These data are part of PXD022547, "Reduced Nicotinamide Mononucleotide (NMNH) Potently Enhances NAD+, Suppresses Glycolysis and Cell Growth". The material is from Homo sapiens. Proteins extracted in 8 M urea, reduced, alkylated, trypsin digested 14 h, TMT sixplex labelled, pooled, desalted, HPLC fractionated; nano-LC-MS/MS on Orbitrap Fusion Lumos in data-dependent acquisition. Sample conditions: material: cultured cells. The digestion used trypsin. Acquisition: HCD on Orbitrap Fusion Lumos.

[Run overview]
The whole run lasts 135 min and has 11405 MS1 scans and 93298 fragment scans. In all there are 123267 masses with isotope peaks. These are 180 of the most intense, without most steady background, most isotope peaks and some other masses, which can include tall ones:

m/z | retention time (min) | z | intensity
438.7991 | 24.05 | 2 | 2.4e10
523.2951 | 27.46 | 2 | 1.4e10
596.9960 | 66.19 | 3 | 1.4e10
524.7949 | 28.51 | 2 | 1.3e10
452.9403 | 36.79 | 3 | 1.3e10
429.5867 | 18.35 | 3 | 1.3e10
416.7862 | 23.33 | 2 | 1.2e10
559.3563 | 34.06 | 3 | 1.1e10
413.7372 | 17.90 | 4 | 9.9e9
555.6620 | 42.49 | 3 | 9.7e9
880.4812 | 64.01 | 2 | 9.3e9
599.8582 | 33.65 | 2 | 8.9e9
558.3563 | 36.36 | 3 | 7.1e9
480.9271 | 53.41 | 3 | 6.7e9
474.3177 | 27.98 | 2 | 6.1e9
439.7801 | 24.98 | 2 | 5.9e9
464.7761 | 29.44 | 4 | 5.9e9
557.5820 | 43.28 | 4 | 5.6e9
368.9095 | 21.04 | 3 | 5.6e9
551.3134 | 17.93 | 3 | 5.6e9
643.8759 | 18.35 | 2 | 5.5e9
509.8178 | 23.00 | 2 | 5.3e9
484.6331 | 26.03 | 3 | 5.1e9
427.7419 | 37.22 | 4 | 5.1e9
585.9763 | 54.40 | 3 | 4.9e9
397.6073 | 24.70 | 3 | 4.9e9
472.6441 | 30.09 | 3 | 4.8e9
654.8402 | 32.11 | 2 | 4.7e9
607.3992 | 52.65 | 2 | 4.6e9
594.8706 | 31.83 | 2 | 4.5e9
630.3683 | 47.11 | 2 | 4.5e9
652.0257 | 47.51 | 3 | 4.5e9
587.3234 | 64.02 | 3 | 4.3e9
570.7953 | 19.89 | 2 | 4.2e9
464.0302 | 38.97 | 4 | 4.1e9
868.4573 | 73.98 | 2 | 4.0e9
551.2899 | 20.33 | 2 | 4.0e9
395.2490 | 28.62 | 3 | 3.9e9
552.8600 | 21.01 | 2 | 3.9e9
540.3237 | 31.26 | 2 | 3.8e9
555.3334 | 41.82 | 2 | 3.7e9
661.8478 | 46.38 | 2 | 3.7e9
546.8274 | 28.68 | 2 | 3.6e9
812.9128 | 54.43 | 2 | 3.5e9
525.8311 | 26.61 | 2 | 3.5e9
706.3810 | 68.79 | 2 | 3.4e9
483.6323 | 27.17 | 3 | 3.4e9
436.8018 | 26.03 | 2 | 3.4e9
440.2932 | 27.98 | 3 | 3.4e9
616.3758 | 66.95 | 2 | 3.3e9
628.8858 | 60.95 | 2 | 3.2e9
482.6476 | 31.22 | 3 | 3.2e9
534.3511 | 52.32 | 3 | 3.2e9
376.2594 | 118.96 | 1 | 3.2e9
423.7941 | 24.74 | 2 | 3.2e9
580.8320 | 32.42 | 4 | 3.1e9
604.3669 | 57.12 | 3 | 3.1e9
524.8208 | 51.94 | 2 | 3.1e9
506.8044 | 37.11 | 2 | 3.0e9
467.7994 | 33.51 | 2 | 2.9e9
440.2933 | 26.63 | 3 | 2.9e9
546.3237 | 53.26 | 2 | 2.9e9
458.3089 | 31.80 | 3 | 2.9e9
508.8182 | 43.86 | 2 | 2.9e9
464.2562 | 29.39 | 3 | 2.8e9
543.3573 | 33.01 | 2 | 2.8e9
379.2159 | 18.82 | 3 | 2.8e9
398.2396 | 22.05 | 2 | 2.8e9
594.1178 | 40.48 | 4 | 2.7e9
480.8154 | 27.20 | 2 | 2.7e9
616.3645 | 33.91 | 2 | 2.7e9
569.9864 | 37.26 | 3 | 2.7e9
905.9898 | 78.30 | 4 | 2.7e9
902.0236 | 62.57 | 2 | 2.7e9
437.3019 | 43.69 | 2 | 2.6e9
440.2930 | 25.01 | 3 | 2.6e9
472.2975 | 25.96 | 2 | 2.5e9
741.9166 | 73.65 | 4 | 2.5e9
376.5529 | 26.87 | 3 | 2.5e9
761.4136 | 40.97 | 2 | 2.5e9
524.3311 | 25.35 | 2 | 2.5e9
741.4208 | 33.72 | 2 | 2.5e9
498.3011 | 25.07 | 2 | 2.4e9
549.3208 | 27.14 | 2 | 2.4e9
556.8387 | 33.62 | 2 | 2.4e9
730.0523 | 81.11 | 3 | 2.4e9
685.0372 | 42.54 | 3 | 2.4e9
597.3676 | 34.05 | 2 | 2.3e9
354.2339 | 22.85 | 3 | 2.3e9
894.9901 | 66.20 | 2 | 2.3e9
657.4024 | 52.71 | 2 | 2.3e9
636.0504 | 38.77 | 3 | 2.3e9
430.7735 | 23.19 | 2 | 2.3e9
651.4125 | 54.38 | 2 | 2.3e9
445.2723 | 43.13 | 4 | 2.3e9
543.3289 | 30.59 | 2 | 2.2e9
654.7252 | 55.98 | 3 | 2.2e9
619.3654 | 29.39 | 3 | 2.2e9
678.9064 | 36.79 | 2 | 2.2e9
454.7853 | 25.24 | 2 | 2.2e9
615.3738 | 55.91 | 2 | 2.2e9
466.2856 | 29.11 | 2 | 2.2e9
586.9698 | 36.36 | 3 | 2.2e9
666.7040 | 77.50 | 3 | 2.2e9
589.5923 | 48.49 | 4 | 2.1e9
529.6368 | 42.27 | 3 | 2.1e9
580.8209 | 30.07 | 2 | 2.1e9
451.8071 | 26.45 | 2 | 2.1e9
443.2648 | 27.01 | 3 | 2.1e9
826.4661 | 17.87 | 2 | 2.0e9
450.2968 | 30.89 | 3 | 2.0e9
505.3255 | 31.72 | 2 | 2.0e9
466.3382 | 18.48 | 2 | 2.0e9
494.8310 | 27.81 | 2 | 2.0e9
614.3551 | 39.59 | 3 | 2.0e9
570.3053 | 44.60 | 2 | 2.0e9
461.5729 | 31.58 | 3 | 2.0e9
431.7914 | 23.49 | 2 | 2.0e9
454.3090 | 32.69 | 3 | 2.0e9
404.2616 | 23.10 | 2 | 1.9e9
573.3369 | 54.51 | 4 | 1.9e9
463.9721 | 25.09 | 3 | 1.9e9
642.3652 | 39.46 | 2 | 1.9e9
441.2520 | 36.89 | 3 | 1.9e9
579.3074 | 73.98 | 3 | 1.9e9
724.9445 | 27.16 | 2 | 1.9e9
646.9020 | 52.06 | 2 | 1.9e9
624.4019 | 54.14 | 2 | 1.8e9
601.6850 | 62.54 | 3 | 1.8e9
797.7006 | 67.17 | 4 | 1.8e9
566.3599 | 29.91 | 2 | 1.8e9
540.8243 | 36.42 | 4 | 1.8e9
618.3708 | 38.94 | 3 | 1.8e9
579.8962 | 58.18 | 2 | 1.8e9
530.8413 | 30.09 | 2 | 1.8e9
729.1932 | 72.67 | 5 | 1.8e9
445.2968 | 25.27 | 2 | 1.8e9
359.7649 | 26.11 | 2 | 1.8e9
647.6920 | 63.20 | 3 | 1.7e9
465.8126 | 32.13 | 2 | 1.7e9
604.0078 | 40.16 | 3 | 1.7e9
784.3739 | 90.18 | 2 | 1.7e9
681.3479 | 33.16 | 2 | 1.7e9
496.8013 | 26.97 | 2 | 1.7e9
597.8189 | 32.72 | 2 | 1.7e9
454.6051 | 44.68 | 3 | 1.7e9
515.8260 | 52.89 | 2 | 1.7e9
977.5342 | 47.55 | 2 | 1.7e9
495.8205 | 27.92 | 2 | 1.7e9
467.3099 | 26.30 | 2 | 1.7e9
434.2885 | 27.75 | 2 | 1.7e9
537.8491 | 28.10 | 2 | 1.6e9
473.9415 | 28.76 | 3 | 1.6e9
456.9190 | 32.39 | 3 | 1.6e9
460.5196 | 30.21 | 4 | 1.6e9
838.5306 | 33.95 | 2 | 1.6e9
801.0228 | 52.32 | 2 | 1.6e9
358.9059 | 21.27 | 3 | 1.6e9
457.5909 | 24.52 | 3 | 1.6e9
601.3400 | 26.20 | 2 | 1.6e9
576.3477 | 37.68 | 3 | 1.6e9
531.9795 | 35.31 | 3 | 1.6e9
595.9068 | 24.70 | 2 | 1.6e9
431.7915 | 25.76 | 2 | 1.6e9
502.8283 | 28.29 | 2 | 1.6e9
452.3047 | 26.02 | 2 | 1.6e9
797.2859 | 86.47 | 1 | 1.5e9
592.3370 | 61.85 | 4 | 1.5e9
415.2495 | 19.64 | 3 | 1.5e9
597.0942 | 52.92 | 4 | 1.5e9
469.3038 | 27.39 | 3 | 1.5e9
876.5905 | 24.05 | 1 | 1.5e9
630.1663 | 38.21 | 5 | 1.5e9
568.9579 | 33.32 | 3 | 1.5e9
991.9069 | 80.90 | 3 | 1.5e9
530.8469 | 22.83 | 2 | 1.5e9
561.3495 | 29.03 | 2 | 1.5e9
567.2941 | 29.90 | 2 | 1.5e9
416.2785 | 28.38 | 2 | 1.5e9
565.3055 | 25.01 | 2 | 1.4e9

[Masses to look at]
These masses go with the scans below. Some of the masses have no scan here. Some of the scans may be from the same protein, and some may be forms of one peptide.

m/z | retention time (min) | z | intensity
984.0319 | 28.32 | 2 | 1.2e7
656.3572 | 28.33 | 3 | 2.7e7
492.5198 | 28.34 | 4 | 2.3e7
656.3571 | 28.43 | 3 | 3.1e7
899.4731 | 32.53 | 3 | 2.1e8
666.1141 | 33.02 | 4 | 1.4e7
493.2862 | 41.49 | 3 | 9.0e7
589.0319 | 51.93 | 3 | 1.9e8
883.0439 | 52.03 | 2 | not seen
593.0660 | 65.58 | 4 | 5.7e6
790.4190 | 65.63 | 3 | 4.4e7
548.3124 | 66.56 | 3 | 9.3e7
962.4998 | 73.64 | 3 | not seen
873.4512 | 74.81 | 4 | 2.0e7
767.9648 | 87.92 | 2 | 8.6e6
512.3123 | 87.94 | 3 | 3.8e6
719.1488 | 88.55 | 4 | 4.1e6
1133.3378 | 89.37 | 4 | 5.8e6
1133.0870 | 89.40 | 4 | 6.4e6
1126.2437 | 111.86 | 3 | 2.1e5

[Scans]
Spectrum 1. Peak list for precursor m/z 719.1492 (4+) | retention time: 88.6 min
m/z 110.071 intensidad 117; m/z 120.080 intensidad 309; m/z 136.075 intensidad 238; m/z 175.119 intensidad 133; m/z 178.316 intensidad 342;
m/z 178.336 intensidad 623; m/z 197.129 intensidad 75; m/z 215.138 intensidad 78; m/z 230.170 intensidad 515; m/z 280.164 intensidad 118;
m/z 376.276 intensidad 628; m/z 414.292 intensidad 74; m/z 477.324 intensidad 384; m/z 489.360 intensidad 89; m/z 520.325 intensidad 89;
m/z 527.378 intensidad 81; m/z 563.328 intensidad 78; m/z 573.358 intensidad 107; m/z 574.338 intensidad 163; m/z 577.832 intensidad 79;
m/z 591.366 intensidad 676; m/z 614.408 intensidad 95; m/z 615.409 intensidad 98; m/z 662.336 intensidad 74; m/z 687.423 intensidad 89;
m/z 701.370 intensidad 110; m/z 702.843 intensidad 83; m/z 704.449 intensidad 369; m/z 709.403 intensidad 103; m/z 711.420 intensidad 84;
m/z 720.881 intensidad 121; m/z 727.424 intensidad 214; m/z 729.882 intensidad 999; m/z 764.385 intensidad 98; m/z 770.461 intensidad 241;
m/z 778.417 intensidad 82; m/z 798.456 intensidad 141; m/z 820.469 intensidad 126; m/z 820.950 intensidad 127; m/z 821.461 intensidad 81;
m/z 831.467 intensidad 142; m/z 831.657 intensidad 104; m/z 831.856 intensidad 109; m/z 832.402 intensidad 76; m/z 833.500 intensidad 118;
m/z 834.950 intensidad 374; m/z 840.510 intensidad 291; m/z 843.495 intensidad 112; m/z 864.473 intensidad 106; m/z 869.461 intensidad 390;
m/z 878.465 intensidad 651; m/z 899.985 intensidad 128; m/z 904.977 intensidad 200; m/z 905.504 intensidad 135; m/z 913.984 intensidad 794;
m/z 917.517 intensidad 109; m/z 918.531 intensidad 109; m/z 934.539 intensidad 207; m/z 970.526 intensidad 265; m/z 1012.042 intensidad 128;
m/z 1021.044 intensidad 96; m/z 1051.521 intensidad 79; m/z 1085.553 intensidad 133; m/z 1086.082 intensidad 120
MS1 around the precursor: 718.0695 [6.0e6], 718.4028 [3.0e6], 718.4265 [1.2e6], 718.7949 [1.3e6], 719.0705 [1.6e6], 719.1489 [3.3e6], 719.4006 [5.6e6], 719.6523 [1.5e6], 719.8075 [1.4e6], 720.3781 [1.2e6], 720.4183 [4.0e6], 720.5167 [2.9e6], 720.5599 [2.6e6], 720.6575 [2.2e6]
Peaks accounted for: {"internal-LT-H2O": 197.129, "internal-LT": 215.138, "cleaved tag": 230.170, "y1+": 376.276, "b2+": 414.292, "y2+": 477.324, "b7++": 520.325, "b3+": 527.378, "y3-H2O+": 573.358, "y3-NH3+": 574.338, "y3+": 591.366, "y4-NH3+": 687.423, "b10++": 701.370, "y4+": 704.449, "b11-H2O++": 720.881, "b11++": 729.882, "b5+": 770.461, "y5+": 833.500, "b13++": 834.950, "b14-H2O++": 869.461, "b14++": 878.465, "b15-H2O++": 904.977, "b15++": 913.984, "y6-NH3+": 917.517, "y6+": 934.539, "b16++": 970.526, "b17-H2O++": 1012.042, "b17++": 1021.044}
Suggested sequence: (tmt)-ALIQDIRDC(cam)SGPLSALTELNTK(tmt)
ID confidence: 99%

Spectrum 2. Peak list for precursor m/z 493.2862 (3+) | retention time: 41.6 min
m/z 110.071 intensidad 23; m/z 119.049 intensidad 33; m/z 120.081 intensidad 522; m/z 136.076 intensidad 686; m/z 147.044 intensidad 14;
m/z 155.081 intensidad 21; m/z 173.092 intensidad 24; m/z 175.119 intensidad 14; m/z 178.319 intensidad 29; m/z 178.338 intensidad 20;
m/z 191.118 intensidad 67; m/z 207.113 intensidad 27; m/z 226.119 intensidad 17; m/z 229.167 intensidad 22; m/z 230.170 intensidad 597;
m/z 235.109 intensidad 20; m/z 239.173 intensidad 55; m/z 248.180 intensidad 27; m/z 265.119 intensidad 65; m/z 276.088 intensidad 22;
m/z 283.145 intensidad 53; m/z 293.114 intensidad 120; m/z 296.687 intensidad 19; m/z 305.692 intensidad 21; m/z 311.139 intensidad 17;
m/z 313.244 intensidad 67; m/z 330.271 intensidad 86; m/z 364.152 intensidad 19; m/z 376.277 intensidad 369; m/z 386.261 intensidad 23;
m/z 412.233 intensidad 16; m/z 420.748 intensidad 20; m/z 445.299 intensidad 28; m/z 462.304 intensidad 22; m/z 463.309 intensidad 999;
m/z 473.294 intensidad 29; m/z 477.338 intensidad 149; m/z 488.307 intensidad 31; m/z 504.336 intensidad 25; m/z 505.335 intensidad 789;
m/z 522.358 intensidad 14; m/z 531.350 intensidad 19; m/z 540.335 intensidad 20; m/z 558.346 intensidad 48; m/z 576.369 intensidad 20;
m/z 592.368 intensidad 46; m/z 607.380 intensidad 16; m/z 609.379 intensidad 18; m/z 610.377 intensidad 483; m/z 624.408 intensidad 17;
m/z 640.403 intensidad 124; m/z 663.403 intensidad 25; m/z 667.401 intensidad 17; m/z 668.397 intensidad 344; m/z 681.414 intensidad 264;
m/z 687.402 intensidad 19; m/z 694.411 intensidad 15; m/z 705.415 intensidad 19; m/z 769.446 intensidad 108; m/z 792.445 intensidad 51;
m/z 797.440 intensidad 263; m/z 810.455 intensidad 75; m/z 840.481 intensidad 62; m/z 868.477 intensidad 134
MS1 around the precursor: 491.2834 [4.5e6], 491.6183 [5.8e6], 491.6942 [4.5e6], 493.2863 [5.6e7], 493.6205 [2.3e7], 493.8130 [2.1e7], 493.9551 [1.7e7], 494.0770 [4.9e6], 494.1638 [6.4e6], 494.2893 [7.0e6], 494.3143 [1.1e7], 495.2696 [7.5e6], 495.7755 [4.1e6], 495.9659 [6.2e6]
Peaks accounted for: {"immonium F": 120.081, "immonium Y": 136.076, "cleaved tag": 230.170, "y3-H2O++": 296.687, "y3++": 305.692, "y1+": 376.277, "y2-H2O+": 505.335, "y3-H2O+": 592.368, "y3+": 610.377, "y4-H2O+": 663.403, "y4+": 681.414, "a5+": 769.446, "b5+": 797.440, "a6+": 840.481, "b6+": 868.477}
Suggested sequence: (tmt)-SFLGYASFK(tmt)
ID confidence: 55%
Other candidates: (tmt)-SFLGYAFSK(tmt) [20%]; another sequence or form [25%]
The order of two neighbouring residues is in doubt.

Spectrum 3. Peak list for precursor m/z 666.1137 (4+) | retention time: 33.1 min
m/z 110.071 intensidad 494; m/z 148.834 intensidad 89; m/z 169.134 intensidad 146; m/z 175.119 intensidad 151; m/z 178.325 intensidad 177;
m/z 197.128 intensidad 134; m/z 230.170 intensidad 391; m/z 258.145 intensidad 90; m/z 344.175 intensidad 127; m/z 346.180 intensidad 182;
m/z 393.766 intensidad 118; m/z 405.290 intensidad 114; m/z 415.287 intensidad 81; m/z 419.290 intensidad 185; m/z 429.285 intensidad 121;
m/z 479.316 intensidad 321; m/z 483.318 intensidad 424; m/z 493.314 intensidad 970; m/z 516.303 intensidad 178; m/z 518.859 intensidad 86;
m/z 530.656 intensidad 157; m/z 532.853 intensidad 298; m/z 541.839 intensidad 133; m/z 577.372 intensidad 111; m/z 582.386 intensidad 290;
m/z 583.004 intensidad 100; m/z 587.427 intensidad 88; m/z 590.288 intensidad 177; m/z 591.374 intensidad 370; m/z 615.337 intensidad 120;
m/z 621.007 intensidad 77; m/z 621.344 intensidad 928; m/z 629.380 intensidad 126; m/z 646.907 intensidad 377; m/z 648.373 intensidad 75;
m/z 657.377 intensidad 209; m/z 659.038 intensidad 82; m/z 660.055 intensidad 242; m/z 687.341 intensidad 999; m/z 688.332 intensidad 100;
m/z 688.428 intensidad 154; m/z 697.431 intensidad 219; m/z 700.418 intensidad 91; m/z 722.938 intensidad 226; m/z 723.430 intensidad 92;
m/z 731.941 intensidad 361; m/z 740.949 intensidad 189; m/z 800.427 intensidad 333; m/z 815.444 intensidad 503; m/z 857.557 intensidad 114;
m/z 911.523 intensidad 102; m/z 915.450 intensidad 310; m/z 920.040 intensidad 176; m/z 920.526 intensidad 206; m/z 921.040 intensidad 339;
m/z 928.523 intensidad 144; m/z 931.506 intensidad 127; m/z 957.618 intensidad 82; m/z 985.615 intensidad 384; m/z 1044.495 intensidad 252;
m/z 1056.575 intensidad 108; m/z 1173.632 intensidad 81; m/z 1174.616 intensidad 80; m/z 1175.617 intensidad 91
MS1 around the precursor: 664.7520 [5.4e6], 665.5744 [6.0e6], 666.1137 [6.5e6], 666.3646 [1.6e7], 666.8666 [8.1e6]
Peaks accounted for: {"immonium H": 110.071, "y1+": 175.119, "cleaved tag": 230.170, "y6++": 344.175, "b3++": 419.290, "b4++": 483.318, "b5++": 532.853, "b6++": 582.386, "b11+++": 583.004, "b1+": 587.427, "y5+": 590.288, "b12+++": 621.344, "b7++": 646.907, "b13+++": 659.038, "y6+": 687.341, "b8-H2O++": 688.428, "b8++": 697.431, "b9-H2O++": 731.941, "b9++": 740.949, "y7+": 800.427, "y8+": 915.450, "b12++": 931.506, "y9+": 1044.495}
Suggested sequence: (tmt)-K(tmt)LHQVVETSHEDLPASQER
ID confidence: 99%

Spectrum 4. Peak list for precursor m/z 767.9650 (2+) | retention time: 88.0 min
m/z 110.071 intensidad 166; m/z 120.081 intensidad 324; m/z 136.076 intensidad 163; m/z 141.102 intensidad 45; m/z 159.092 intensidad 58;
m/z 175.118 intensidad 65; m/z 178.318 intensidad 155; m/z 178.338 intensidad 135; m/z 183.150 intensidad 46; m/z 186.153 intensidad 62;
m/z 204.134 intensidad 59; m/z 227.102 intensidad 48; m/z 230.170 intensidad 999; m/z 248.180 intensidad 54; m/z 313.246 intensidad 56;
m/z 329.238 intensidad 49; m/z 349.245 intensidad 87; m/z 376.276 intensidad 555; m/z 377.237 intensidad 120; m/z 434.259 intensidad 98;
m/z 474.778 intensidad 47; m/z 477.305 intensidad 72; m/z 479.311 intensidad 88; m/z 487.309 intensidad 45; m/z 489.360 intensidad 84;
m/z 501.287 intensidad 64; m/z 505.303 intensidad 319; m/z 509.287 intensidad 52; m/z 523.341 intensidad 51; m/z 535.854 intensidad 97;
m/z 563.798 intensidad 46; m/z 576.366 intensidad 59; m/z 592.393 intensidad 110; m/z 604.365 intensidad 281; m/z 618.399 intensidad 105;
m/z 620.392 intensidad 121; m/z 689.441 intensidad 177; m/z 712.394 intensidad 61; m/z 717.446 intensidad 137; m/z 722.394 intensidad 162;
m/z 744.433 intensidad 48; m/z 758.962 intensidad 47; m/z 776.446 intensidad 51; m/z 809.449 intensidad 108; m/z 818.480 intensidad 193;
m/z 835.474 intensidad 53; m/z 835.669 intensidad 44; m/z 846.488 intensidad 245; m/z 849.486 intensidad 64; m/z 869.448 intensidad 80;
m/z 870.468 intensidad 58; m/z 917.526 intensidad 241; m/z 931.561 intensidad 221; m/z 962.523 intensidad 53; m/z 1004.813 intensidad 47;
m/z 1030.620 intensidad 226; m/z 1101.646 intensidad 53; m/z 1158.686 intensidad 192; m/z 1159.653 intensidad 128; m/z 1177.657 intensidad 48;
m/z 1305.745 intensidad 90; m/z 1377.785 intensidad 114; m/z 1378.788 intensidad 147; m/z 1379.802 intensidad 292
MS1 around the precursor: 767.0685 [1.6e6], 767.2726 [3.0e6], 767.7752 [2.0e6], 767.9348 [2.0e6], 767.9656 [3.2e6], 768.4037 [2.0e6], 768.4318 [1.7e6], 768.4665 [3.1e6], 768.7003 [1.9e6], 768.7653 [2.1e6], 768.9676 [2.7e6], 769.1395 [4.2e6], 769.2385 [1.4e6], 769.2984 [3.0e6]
Peaks accounted for: {"immonium F": 120.081, "cleaved tag": 230.170, "a1+": 349.245, "y1+": 376.276, "b1+": 377.237, "b2+": 434.259, "a3+": 477.305, "y2-H2O+": 487.309, "b3+": 505.303, "a4+": 576.366, "b4+": 604.365, "y3+": 618.399, "y4+": 689.441, "b5+": 717.446, "parent-H2O++": 758.962, "y5+": 818.480, "b6+": 846.488, "b7+": 917.526, "y6+": 931.561, "b8+": 1030.620, "y9+": 1158.686, "b9+": 1159.653}
Suggested sequence: (tmt)-FGAVLEALEK(tmt)
ID confidence: 99%

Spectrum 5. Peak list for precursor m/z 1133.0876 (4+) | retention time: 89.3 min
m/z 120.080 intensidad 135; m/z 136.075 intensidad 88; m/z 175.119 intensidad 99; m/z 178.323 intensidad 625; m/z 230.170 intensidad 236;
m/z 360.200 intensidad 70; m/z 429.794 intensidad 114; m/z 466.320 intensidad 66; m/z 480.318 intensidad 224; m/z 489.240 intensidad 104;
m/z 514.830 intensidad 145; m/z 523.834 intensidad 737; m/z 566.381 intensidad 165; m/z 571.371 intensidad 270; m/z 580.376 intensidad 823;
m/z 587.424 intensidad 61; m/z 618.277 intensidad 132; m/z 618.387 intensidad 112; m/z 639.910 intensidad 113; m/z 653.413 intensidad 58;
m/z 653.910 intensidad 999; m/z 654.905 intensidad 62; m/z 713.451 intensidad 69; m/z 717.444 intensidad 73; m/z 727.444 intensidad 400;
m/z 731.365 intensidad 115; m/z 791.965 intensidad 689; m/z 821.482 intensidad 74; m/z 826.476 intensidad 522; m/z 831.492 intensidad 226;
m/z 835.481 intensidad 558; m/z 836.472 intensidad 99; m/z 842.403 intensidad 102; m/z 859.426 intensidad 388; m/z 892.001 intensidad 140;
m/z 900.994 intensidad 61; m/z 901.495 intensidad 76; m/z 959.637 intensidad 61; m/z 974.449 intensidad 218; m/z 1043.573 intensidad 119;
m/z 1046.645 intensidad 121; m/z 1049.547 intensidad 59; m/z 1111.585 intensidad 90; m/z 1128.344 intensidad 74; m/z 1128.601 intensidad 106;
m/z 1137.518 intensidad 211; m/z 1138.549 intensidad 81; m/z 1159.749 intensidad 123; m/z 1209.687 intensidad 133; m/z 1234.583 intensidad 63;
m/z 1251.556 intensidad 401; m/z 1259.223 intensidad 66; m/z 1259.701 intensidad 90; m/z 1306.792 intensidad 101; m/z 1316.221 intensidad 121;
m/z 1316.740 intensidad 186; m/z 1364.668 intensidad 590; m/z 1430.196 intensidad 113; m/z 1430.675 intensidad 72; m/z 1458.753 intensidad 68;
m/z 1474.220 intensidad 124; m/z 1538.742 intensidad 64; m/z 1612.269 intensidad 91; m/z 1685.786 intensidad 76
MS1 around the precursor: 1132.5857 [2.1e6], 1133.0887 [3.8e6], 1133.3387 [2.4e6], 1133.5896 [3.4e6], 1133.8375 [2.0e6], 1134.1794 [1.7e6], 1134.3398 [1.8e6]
Peaks accounted for: {"immonium F": 120.080, "immonium Y": 136.075, "y1+": 175.119, "cleaved tag": 230.170, "y3+": 360.200, "b4++": 429.794, "b5++": 480.318, "y4+": 489.240, "b6-H2O++": 514.830, "b6++": 523.834, "b7-H2O++": 571.371, "b7++": 580.376, "b1+": 587.424, "y5+": 618.277, "b8++": 653.910, "internal-PYK(tmt)V": 717.444, "b9++": 727.444, "y6+": 731.365, "b10++": 791.965, "b11-H2O++": 826.476, "internal-PYK(tmt)VN": 831.492, "b11++": 835.481, "y7-NH3+": 842.403, "y7+": 859.426, "b12-H2O++": 892.001, "b12++": 900.994, "b12++ 13C": 901.495, "b5+": 959.637, "y8+": 974.449, "b6+": 1046.645, "parent-H2O++++": 1128.344, "parent-H2O++++ 13C": 1128.601, "y9+": 1137.518, "b7+": 1159.749, "b15++": 1209.687, "y10+": 1251.556, "b16++": 1259.223, "b8+": 1306.792, "y22++": 1430.196, "y14+": 1685.786}
Suggested sequence: (tmt)-K(tmt)ISATSIFFESMPYK(tmt)VNPDTGYINYDQLEENAR isolated at M+1
ID confidence: 98%

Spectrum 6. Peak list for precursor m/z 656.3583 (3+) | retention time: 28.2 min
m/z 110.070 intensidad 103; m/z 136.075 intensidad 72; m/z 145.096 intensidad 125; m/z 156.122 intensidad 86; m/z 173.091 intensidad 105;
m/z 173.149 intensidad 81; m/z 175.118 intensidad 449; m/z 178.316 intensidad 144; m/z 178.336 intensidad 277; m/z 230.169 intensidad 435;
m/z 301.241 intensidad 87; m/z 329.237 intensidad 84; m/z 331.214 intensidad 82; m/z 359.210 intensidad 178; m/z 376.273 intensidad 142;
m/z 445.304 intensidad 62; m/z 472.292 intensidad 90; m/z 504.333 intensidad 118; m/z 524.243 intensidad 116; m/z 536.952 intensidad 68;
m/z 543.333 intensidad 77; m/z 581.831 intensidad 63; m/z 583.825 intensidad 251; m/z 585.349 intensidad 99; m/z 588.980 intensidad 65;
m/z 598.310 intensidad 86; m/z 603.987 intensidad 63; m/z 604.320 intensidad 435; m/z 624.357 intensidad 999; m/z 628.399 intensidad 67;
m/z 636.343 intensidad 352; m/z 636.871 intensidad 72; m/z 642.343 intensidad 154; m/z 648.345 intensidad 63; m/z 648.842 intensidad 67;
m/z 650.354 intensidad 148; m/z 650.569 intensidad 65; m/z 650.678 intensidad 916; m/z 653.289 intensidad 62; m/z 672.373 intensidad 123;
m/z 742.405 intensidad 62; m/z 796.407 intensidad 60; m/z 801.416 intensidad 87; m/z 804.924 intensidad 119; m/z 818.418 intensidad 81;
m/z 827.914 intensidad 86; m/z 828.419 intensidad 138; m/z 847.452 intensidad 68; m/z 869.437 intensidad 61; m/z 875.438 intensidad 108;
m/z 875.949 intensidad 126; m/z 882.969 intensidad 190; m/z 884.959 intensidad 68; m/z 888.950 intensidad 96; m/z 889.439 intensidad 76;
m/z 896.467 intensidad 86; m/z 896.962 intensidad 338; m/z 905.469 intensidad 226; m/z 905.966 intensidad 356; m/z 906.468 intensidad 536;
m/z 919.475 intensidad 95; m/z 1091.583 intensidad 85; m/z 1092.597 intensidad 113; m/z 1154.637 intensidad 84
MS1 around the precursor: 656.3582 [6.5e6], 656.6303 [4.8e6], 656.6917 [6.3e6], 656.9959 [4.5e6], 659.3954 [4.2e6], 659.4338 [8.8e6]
Peaks accounted for: {"immonium Y": 136.075, "y1+": 175.118, "cleaved tag": 230.169, "a1+": 331.214, "b1+": 359.210, "b2+": 472.292, "y4+": 524.243, "y11+++": 536.952, "b3+": 543.333, "y7++": 583.825, "y8++": 648.345, "y8++ 13C": 648.842, "parent-H2O+++": 650.354, "parent-NH3+++": 650.678, "y5+": 653.289, "b4+": 672.373, "b9-NH3++": 742.405, "y11-NH3++": 796.407, "b5+": 801.416, "y11++": 804.924, "b11++": 896.962}
Suggested sequence: (tmt)-ELAEEK(tmt)REGYER
ID confidence: 99%

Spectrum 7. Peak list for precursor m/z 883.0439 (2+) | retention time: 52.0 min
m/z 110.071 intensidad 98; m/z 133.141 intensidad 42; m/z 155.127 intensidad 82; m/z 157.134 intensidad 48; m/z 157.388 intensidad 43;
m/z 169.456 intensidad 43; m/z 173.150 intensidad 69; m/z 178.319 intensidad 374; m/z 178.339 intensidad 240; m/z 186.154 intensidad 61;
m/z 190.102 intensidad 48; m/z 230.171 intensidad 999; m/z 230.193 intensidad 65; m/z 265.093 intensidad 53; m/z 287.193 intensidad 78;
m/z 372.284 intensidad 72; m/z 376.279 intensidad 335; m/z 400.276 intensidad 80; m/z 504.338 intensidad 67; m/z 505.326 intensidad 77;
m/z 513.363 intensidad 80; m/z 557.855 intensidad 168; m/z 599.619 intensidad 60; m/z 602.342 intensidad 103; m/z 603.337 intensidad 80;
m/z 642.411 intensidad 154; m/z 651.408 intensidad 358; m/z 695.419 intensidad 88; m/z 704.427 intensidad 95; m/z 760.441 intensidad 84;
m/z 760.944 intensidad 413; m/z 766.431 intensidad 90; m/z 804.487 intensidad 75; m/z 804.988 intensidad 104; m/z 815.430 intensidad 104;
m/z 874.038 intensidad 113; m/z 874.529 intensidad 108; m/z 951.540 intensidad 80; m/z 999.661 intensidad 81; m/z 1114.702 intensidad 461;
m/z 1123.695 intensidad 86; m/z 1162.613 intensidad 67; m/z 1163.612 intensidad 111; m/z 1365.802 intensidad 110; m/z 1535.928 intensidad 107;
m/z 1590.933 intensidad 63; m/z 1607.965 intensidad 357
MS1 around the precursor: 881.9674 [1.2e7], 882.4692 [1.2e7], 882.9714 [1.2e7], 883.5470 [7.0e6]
Peaks accounted for: {"cleaved tag": 230.171, "b1+": 287.193, "a2+": 372.284, "y1+": 376.279, "b2+": 400.276, "y2+": 504.338, "b3+": 513.363, "b6++": 557.855, "internal-EK(tmt)D": 602.342, "b4+": 642.411, "y3+": 651.408, "b8++": 695.419, "y4+": 766.431, "parent-H2O++": 874.038, "parent-NH3++": 874.529, "b5+": 999.661, "b6+": 1114.702, "y5+": 1123.695, "y7+": 1365.802}
Suggested sequence: (tmt)-GLLEK(tmt)DFQK(tmt)
ID confidence: 99%

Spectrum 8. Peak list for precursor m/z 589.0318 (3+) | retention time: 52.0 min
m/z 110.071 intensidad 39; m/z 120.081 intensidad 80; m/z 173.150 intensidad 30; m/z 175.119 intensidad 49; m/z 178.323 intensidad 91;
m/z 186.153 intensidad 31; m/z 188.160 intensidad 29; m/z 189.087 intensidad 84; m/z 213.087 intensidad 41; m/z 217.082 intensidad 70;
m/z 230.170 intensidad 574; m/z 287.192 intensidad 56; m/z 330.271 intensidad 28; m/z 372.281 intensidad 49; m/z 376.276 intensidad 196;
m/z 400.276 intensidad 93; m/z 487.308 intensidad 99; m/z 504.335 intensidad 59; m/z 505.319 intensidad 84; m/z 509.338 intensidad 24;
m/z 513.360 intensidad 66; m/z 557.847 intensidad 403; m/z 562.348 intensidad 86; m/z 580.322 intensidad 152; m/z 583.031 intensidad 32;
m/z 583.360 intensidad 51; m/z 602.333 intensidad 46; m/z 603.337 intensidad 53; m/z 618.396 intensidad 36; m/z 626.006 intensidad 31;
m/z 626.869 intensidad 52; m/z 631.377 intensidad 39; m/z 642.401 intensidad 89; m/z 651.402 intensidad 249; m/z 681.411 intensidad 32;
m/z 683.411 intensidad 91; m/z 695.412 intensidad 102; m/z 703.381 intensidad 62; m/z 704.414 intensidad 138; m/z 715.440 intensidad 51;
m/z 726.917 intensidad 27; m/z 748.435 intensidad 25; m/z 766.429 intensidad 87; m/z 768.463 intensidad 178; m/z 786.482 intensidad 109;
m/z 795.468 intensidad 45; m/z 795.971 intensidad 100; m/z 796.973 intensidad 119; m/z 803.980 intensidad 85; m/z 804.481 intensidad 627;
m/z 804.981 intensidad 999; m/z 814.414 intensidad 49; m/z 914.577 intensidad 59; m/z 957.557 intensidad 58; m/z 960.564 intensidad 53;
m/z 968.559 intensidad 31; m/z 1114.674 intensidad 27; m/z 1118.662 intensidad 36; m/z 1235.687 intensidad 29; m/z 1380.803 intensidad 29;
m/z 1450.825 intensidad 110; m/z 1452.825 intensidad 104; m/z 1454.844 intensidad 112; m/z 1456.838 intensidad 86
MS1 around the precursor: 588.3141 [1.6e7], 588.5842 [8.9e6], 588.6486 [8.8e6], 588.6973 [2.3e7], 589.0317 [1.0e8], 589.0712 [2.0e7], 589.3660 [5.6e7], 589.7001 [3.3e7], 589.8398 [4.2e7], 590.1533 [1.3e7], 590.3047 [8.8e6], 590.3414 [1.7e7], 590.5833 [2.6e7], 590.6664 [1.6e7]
Same neutral mass as scan 7, at another charge and at about the same time. The peaks in common include that scan's b3+, b4+, b6++, b8++, y1+, y2+, y3+ and y4+.
Peaks accounted for: {"immonium F": 120.081, "cleaved tag": 230.170, "b1+": 287.192, "a2+": 372.281, "y1+": 376.276, "b2+": 400.276, "y2-NH3+": 487.308, "y2+": 504.335, "b3+": 513.360, "b6++": 557.847, "y5++": 562.348, "parent-H2O+++": 583.031, "parent-NH3+++": 583.360, "internal-EK(tmt)D": 602.333, "y6++": 626.869, "b7++": 631.377, "b4+": 642.401, "y3+": 651.402, "y7++": 683.411, "b8++": 695.412, "y4+": 766.429}
Suggested sequence: (tmt)-GLLEK(tmt)DFQK(tmt)
ID confidence: 99%

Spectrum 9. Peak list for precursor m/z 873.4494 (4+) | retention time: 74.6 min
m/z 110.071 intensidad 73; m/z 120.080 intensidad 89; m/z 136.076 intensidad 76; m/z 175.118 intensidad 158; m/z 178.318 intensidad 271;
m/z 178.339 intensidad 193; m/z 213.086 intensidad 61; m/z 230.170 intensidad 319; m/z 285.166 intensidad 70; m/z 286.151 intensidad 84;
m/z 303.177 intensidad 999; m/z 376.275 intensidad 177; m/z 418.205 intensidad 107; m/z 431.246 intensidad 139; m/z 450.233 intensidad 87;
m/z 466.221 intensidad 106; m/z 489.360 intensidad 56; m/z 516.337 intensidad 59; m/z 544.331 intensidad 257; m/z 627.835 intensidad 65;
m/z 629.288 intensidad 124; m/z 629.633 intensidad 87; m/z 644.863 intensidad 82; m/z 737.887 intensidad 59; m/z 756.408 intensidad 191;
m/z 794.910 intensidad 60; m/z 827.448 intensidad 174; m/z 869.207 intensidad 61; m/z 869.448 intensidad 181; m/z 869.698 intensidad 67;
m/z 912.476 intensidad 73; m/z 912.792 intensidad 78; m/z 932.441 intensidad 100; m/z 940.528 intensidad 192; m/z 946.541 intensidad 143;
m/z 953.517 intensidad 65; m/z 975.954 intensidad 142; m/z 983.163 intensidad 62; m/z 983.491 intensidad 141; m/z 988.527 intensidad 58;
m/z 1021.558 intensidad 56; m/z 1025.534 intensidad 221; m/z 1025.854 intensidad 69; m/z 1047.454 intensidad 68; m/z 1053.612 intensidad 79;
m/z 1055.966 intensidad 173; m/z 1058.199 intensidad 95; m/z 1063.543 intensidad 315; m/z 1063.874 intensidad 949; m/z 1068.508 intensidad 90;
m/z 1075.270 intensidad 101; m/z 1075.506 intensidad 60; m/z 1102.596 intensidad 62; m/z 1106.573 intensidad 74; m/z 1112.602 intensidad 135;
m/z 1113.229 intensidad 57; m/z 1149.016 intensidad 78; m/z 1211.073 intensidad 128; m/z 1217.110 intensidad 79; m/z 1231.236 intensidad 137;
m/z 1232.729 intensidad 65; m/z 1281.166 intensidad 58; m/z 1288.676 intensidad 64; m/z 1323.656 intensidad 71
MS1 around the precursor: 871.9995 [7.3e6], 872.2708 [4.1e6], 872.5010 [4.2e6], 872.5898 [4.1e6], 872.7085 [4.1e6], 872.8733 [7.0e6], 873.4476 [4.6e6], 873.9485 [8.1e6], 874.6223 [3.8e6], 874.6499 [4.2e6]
Peaks accounted for: {"y1+": 175.118, "cleaved tag": 230.170, "y2-H2O+": 285.166, "y2-NH3+": 286.151, "y2+": 303.177, "y3+": 418.205, "b2+": 431.246, "y7++": 466.221, "a3+": 516.337, "b3+": 544.331, "y15+++": 629.288, "b5+": 756.408, "b6+": 827.448, "parent-NH3++++": 869.207, "y23+++": 912.476, "b7+": 940.528, "y25+++": 983.163, "y25+++ 13C": 983.491, "b8+": 1053.612, "b26+++": 1063.543, "b26+++ 13C": 1063.874, "y20-NH3++": 1211.073, "y22-H2O++": 1323.656}
Suggested sequence: (tmt)-NSLPDALLPNLLDRTPNEEIDRQNDDQR
ID confidence: 90%

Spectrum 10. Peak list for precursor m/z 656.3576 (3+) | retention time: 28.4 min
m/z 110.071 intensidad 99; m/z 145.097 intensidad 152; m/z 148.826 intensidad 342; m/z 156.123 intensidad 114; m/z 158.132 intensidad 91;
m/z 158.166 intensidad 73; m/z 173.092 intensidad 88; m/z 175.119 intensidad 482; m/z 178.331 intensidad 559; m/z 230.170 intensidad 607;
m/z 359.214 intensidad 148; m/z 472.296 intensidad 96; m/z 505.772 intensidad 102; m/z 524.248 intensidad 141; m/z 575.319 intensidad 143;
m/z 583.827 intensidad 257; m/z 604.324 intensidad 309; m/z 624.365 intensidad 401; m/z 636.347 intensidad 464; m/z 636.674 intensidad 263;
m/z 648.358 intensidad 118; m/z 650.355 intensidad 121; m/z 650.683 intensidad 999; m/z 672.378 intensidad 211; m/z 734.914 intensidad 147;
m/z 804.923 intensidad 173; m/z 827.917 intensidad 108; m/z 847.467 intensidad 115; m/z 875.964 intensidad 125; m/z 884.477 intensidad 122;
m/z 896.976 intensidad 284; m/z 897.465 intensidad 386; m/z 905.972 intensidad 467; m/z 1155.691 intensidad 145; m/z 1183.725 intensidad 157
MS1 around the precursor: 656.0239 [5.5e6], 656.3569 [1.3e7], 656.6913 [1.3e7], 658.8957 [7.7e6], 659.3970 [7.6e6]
The same precursor as scan 6 and at about the same time. The peaks in common include that scan's b2+, b4+, b11++, y1+, y4+, y7++, y8++ and y11++.
Peaks accounted for: {"y1+": 175.119, "cleaved tag": 230.170, "b1+": 359.214, "b2+": 472.296, "y4+": 524.248, "y7-NH3++": 575.319, "y7++": 583.827, "y8++": 648.358, "parent-H2O+++": 650.355, "parent-NH3+++": 650.683, "b4+": 672.378, "y11++": 804.923, "b11++": 896.976}
Suggested sequence: (tmt)-ELAEEK(tmt)REGYER
ID confidence: 99%

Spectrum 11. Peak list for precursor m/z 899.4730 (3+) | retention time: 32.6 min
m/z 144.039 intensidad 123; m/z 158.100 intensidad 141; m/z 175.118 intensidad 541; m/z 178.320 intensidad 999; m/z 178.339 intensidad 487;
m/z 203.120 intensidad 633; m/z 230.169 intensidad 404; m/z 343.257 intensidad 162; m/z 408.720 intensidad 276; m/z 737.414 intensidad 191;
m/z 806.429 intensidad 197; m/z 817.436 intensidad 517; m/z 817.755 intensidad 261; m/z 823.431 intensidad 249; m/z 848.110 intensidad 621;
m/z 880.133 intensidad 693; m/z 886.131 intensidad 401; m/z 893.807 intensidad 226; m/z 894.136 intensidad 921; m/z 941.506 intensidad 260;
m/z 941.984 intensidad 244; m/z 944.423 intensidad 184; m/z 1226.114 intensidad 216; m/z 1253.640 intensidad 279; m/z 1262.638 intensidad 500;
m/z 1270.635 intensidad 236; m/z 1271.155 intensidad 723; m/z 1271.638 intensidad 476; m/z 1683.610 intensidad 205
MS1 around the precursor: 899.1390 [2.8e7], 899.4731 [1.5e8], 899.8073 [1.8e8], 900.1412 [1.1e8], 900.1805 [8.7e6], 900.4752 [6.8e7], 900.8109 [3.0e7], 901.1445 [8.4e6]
Peaks accounted for: nothing assigned
Suggested sequence: no reliable match

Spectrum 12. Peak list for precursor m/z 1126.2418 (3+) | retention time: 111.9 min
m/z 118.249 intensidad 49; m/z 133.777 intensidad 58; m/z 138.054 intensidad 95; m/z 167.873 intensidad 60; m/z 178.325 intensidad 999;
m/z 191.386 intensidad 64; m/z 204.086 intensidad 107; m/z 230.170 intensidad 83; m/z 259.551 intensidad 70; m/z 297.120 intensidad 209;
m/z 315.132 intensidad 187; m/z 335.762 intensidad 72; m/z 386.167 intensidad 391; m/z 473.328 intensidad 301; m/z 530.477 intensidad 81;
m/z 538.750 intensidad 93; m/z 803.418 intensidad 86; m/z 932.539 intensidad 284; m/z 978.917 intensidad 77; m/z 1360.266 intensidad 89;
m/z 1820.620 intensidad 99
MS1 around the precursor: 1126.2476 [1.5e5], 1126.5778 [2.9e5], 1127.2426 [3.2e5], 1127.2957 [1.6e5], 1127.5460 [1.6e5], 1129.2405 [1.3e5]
Peaks accounted for: {"cleaved tag": 230.170, "b3-H2O+": 297.120, "b3+": 315.132, "b4+": 386.167, "y2+": 473.328, "y6+": 932.539}
Suggested sequence: (ac)-GSQALPPGPMQTLIFFDMEATGLPFSQPK(tmt)
ID confidence: 60%
Other candidates: another sequence or form [40%]

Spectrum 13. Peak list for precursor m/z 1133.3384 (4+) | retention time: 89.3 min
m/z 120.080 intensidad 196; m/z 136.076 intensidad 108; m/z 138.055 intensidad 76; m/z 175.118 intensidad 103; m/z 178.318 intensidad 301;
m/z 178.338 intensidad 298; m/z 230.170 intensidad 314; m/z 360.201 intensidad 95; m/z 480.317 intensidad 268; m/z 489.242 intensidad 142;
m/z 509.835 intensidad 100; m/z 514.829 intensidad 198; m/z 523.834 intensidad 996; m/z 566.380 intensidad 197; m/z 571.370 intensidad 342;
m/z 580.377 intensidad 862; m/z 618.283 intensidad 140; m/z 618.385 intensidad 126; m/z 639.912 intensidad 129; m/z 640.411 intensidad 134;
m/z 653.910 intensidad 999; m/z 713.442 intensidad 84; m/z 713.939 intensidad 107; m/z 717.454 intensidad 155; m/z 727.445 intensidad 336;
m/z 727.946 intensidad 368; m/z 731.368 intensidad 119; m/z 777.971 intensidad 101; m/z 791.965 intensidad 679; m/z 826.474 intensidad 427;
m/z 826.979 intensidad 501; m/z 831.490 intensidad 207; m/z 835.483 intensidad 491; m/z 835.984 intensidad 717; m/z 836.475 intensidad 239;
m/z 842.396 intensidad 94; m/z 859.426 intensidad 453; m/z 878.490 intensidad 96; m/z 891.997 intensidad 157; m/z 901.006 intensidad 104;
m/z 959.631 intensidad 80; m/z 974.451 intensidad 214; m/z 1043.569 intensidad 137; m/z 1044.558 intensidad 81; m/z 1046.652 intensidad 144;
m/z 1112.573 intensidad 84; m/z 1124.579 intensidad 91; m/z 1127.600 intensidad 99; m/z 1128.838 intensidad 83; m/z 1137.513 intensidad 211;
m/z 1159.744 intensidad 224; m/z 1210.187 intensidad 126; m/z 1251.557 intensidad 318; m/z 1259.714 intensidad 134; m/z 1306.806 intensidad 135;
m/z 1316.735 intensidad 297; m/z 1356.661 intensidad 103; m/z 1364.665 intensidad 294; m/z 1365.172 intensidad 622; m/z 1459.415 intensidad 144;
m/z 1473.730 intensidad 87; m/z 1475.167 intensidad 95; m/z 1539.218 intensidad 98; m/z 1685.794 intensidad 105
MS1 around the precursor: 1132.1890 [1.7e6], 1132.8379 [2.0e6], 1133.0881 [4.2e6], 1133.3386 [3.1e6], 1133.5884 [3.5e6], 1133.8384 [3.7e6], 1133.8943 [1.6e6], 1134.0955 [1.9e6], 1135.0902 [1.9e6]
Peaks accounted for: {"immonium F": 120.080, "immonium Y": 136.076, "y1+": 175.118, "cleaved tag": 230.170, "y3+": 360.201, "b5++": 480.317, "y4+": 489.242, "b6-H2O++": 514.829, "b6++": 523.834, "b7-H2O++": 571.370, "b7++": 580.377, "y5+": 618.283, "internal-PYK(tmt)": 618.385, "b8++": 653.910, "internal-PYK(tmt)V": 717.454, "b9++": 727.445, "b9++ 13C": 727.946, "y6+": 731.368, "b10++": 791.965, "b11-H2O++": 826.474, "b11-NH3++": 826.979, "internal-PYK(tmt)VN": 831.490, "b11++": 835.483, "b11++ 13C": 835.984, "y7-NH3+": 842.396, "y7+": 859.426, "b12-H2O++": 891.997, "b12++": 901.006, "b5+": 959.631, "y8+": 974.451, "b6+": 1046.652, "y9+": 1137.513, "b7+": 1159.744, "y10+": 1251.557, "b8+": 1306.806, "y14+": 1685.794}
Suggested sequence: (tmt)-K(tmt)ISATSIFFESMPYK(tmt)VNPDTGYINYDQLEENAR isolated at M+2
ID confidence: 65%
Other candidates: (tmt)-K(tmt)ISATSIFFESMPYK(tmt)VN(deam)PDTGYINYDQLEENAR isolated at M+1 [30%]
The extra dalton could be deamidation or an isotope peak.

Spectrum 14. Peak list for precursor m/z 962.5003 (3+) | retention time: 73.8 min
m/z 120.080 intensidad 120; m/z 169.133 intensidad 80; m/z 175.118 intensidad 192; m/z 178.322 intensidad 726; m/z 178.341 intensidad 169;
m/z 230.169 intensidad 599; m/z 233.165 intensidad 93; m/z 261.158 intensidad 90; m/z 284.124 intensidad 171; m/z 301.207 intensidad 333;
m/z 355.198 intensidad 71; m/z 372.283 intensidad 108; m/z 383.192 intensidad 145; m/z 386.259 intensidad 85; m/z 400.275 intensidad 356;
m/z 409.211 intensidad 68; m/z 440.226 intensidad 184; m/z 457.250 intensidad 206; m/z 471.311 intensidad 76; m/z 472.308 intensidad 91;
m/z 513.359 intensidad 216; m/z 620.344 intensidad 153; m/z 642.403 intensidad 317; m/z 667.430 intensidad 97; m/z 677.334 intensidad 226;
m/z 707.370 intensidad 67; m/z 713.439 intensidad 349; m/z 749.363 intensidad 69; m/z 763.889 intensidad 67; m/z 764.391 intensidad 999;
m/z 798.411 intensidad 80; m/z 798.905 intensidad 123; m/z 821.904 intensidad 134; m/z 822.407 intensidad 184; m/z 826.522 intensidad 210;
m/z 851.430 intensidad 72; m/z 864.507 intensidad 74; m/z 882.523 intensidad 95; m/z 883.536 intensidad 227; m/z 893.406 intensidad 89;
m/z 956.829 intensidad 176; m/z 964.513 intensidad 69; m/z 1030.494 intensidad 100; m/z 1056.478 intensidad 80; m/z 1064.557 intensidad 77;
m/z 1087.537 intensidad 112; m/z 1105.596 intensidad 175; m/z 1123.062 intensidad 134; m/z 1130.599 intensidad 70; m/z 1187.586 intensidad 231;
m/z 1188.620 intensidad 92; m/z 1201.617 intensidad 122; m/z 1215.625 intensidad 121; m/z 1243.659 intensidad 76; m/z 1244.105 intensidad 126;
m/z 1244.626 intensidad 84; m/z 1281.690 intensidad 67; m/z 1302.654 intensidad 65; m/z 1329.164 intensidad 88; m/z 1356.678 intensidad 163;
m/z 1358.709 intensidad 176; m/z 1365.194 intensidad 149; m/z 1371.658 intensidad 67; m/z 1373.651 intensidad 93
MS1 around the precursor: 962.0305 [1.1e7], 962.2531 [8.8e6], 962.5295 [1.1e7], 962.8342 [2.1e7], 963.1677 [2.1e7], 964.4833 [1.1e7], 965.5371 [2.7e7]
Peaks accounted for: {"y1+": 175.118, "cleaved tag": 230.169, "b1+": 301.207, "a2+": 372.283, "b2+": 400.275, "y4-NH3+": 440.226, "y4+": 457.250, "internal-NK(tmt)": 472.308, "b3+": 513.359, "b4+": 642.403, "y6+": 677.334, "y10++": 707.370, "b5+": 713.439, "y11++": 764.391, "y12++": 821.904, "y12++ 13C": 822.407, "b6+": 826.522, "b7+": 883.536, "y8+": 893.406, "parent-NH3+++": 956.829, "y16++": 1030.494, "y9+": 1056.478, "b9+": 1130.599, "b11+": 1358.709}
Suggested sequence: (tmt)-AVLEALGSC(cam)LN(deam)NK(tmt)YSEGYPGQR
ID confidence: 95%
Other candidates: (tmt)-AVLEALGSC(cam)LNN(deam)K(tmt)YSEGYPGQR [5%]
Positional isomers that this scan does not fully resolve.

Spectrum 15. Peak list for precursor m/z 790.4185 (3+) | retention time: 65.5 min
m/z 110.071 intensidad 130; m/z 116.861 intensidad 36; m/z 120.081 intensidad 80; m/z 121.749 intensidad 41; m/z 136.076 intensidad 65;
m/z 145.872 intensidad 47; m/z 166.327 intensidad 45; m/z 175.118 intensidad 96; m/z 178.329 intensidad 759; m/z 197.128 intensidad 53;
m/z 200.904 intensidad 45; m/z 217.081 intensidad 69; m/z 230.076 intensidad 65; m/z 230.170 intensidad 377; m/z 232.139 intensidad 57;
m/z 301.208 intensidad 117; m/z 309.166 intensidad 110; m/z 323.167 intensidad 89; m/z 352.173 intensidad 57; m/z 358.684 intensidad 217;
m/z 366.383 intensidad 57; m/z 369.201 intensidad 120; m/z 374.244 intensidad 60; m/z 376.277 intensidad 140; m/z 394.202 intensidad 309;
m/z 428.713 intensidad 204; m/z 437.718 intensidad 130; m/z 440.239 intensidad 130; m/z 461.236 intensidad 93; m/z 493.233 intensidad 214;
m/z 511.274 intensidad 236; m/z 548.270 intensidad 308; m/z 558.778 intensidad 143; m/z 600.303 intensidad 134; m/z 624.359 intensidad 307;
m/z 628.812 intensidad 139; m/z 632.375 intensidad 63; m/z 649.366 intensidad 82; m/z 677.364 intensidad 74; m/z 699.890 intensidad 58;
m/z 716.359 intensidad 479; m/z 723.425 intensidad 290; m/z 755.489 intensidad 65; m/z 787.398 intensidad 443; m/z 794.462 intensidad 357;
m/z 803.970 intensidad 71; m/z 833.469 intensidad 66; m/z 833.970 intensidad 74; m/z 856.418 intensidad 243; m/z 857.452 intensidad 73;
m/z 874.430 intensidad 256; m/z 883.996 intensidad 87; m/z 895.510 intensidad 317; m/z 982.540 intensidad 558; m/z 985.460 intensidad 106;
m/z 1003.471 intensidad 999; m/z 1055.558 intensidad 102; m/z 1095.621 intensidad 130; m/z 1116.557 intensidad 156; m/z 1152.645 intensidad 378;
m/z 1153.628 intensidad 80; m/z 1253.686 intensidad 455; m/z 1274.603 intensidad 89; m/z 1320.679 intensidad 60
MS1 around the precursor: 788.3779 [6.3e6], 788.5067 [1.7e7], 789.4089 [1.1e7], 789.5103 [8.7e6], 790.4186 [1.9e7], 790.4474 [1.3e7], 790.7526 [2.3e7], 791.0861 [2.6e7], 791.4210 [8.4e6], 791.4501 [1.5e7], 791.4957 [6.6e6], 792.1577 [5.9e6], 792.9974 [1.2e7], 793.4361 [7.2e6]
Peaks accounted for: {"immonium H": 110.071, "y1+": 175.118, "internal-SE": 217.081, "cleaved tag": 230.170, "y2+": 232.139, "b1+": 301.208, "y3-NH3+": 352.173, "y3+": 369.201, "y4+": 440.239, "b2+": 461.236, "y5+": 511.274, "b3+": 548.270, "y6+": 624.359, "b5+": 716.359, "y7+": 723.425, "b6+": 787.398, "y8+": 794.462, "b7-H2O+": 856.418, "b7+": 874.430, "y9+": 895.510, "y10+": 982.540, "b8-H2O+": 985.460, "b8+": 1003.471, "y11+": 1095.621, "b9+": 1116.557, "y12+": 1152.645, "y13+": 1253.686}
Suggested sequence: (tmt)-AC(cam)SPAASEITGLSTAVLAAHGR
ID confidence: 99%

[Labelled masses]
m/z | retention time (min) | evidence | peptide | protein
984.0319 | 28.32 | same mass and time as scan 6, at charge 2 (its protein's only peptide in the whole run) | (tmt)-ELAEEK(tmt)REGYER | FTL (rests on one peptide)
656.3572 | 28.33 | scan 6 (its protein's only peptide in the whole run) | (tmt)-ELAEEK(tmt)REGYER | FTL (rests on one peptide)
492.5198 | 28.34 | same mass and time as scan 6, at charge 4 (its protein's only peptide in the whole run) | (tmt)-ELAEEK(tmt)REGYER | FTL (rests on one peptide)
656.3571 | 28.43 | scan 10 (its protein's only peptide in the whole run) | (tmt)-ELAEEK(tmt)REGYER | FTL (rests on one peptide)
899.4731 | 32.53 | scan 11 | unknown | -
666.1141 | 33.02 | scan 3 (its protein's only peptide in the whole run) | (tmt)-K(tmt)LHQVVETSHEDLPASQER | BUB1 (rests on one peptide)
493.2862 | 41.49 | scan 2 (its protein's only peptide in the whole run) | (tmt)-SFLGYASFK(tmt) (uncertain) | INPP4B, if the peptide is right (rests on one peptide)
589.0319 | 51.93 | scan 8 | (tmt)-GLLEK(tmt)DFQK(tmt) | SHMT1
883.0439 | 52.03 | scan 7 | (tmt)-GLLEK(tmt)DFQK(tmt) | SHMT1
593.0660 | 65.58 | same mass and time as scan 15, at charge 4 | (tmt)-AC(cam)SPAASEITGLSTAVLAAHGR | TREX1
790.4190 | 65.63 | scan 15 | (tmt)-AC(cam)SPAASEITGLSTAVLAAHGR | TREX1
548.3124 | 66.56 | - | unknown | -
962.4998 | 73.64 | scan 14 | (tmt)-AVLEALGSC(cam)LN(deam)NK(tmt)YSEGYPGQR (site uncertain) | SHMT1
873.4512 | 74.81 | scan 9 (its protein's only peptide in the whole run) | (tmt)-NSLPDALLPNLLDRTPNEEIDRQNDDQR | DOCK7 (rests on one peptide)
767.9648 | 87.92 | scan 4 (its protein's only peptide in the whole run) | (tmt)-FGAVLEALEK(tmt) | CC2D1B (rests on one peptide)
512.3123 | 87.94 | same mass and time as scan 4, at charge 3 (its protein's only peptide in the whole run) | (tmt)-FGAVLEALEK(tmt) | CC2D1B (rests on one peptide)
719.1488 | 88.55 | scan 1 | (tmt)-ALIQDIRDC(cam)SGPLSALTELNTK(tmt) | BNIP1
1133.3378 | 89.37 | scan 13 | (tmt)-K(tmt)ISATSIFFESMPYK(tmt)VNPDTGYINYDQLEENAR isolated at M+2 (uncertain) | SHMT1
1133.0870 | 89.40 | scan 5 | (tmt)-K(tmt)ISATSIFFESMPYK(tmt)VNPDTGYINYDQLEENAR isolated at M+1 | SHMT1
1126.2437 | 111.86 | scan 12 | (ac)-GSQALPPGPMQTLIFFDMEATGLPFSQPK(tmt) (uncertain) | TREX1, if the peptide is right

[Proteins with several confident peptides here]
- Scans 5, 7, 8, 13 and 14: 3 peptides of Serine hydroxymethyltransferase, cytosolic (SHMT1, P34896). These scans cover residues 60-81, 159-191 and 412-420 of its 483 residues.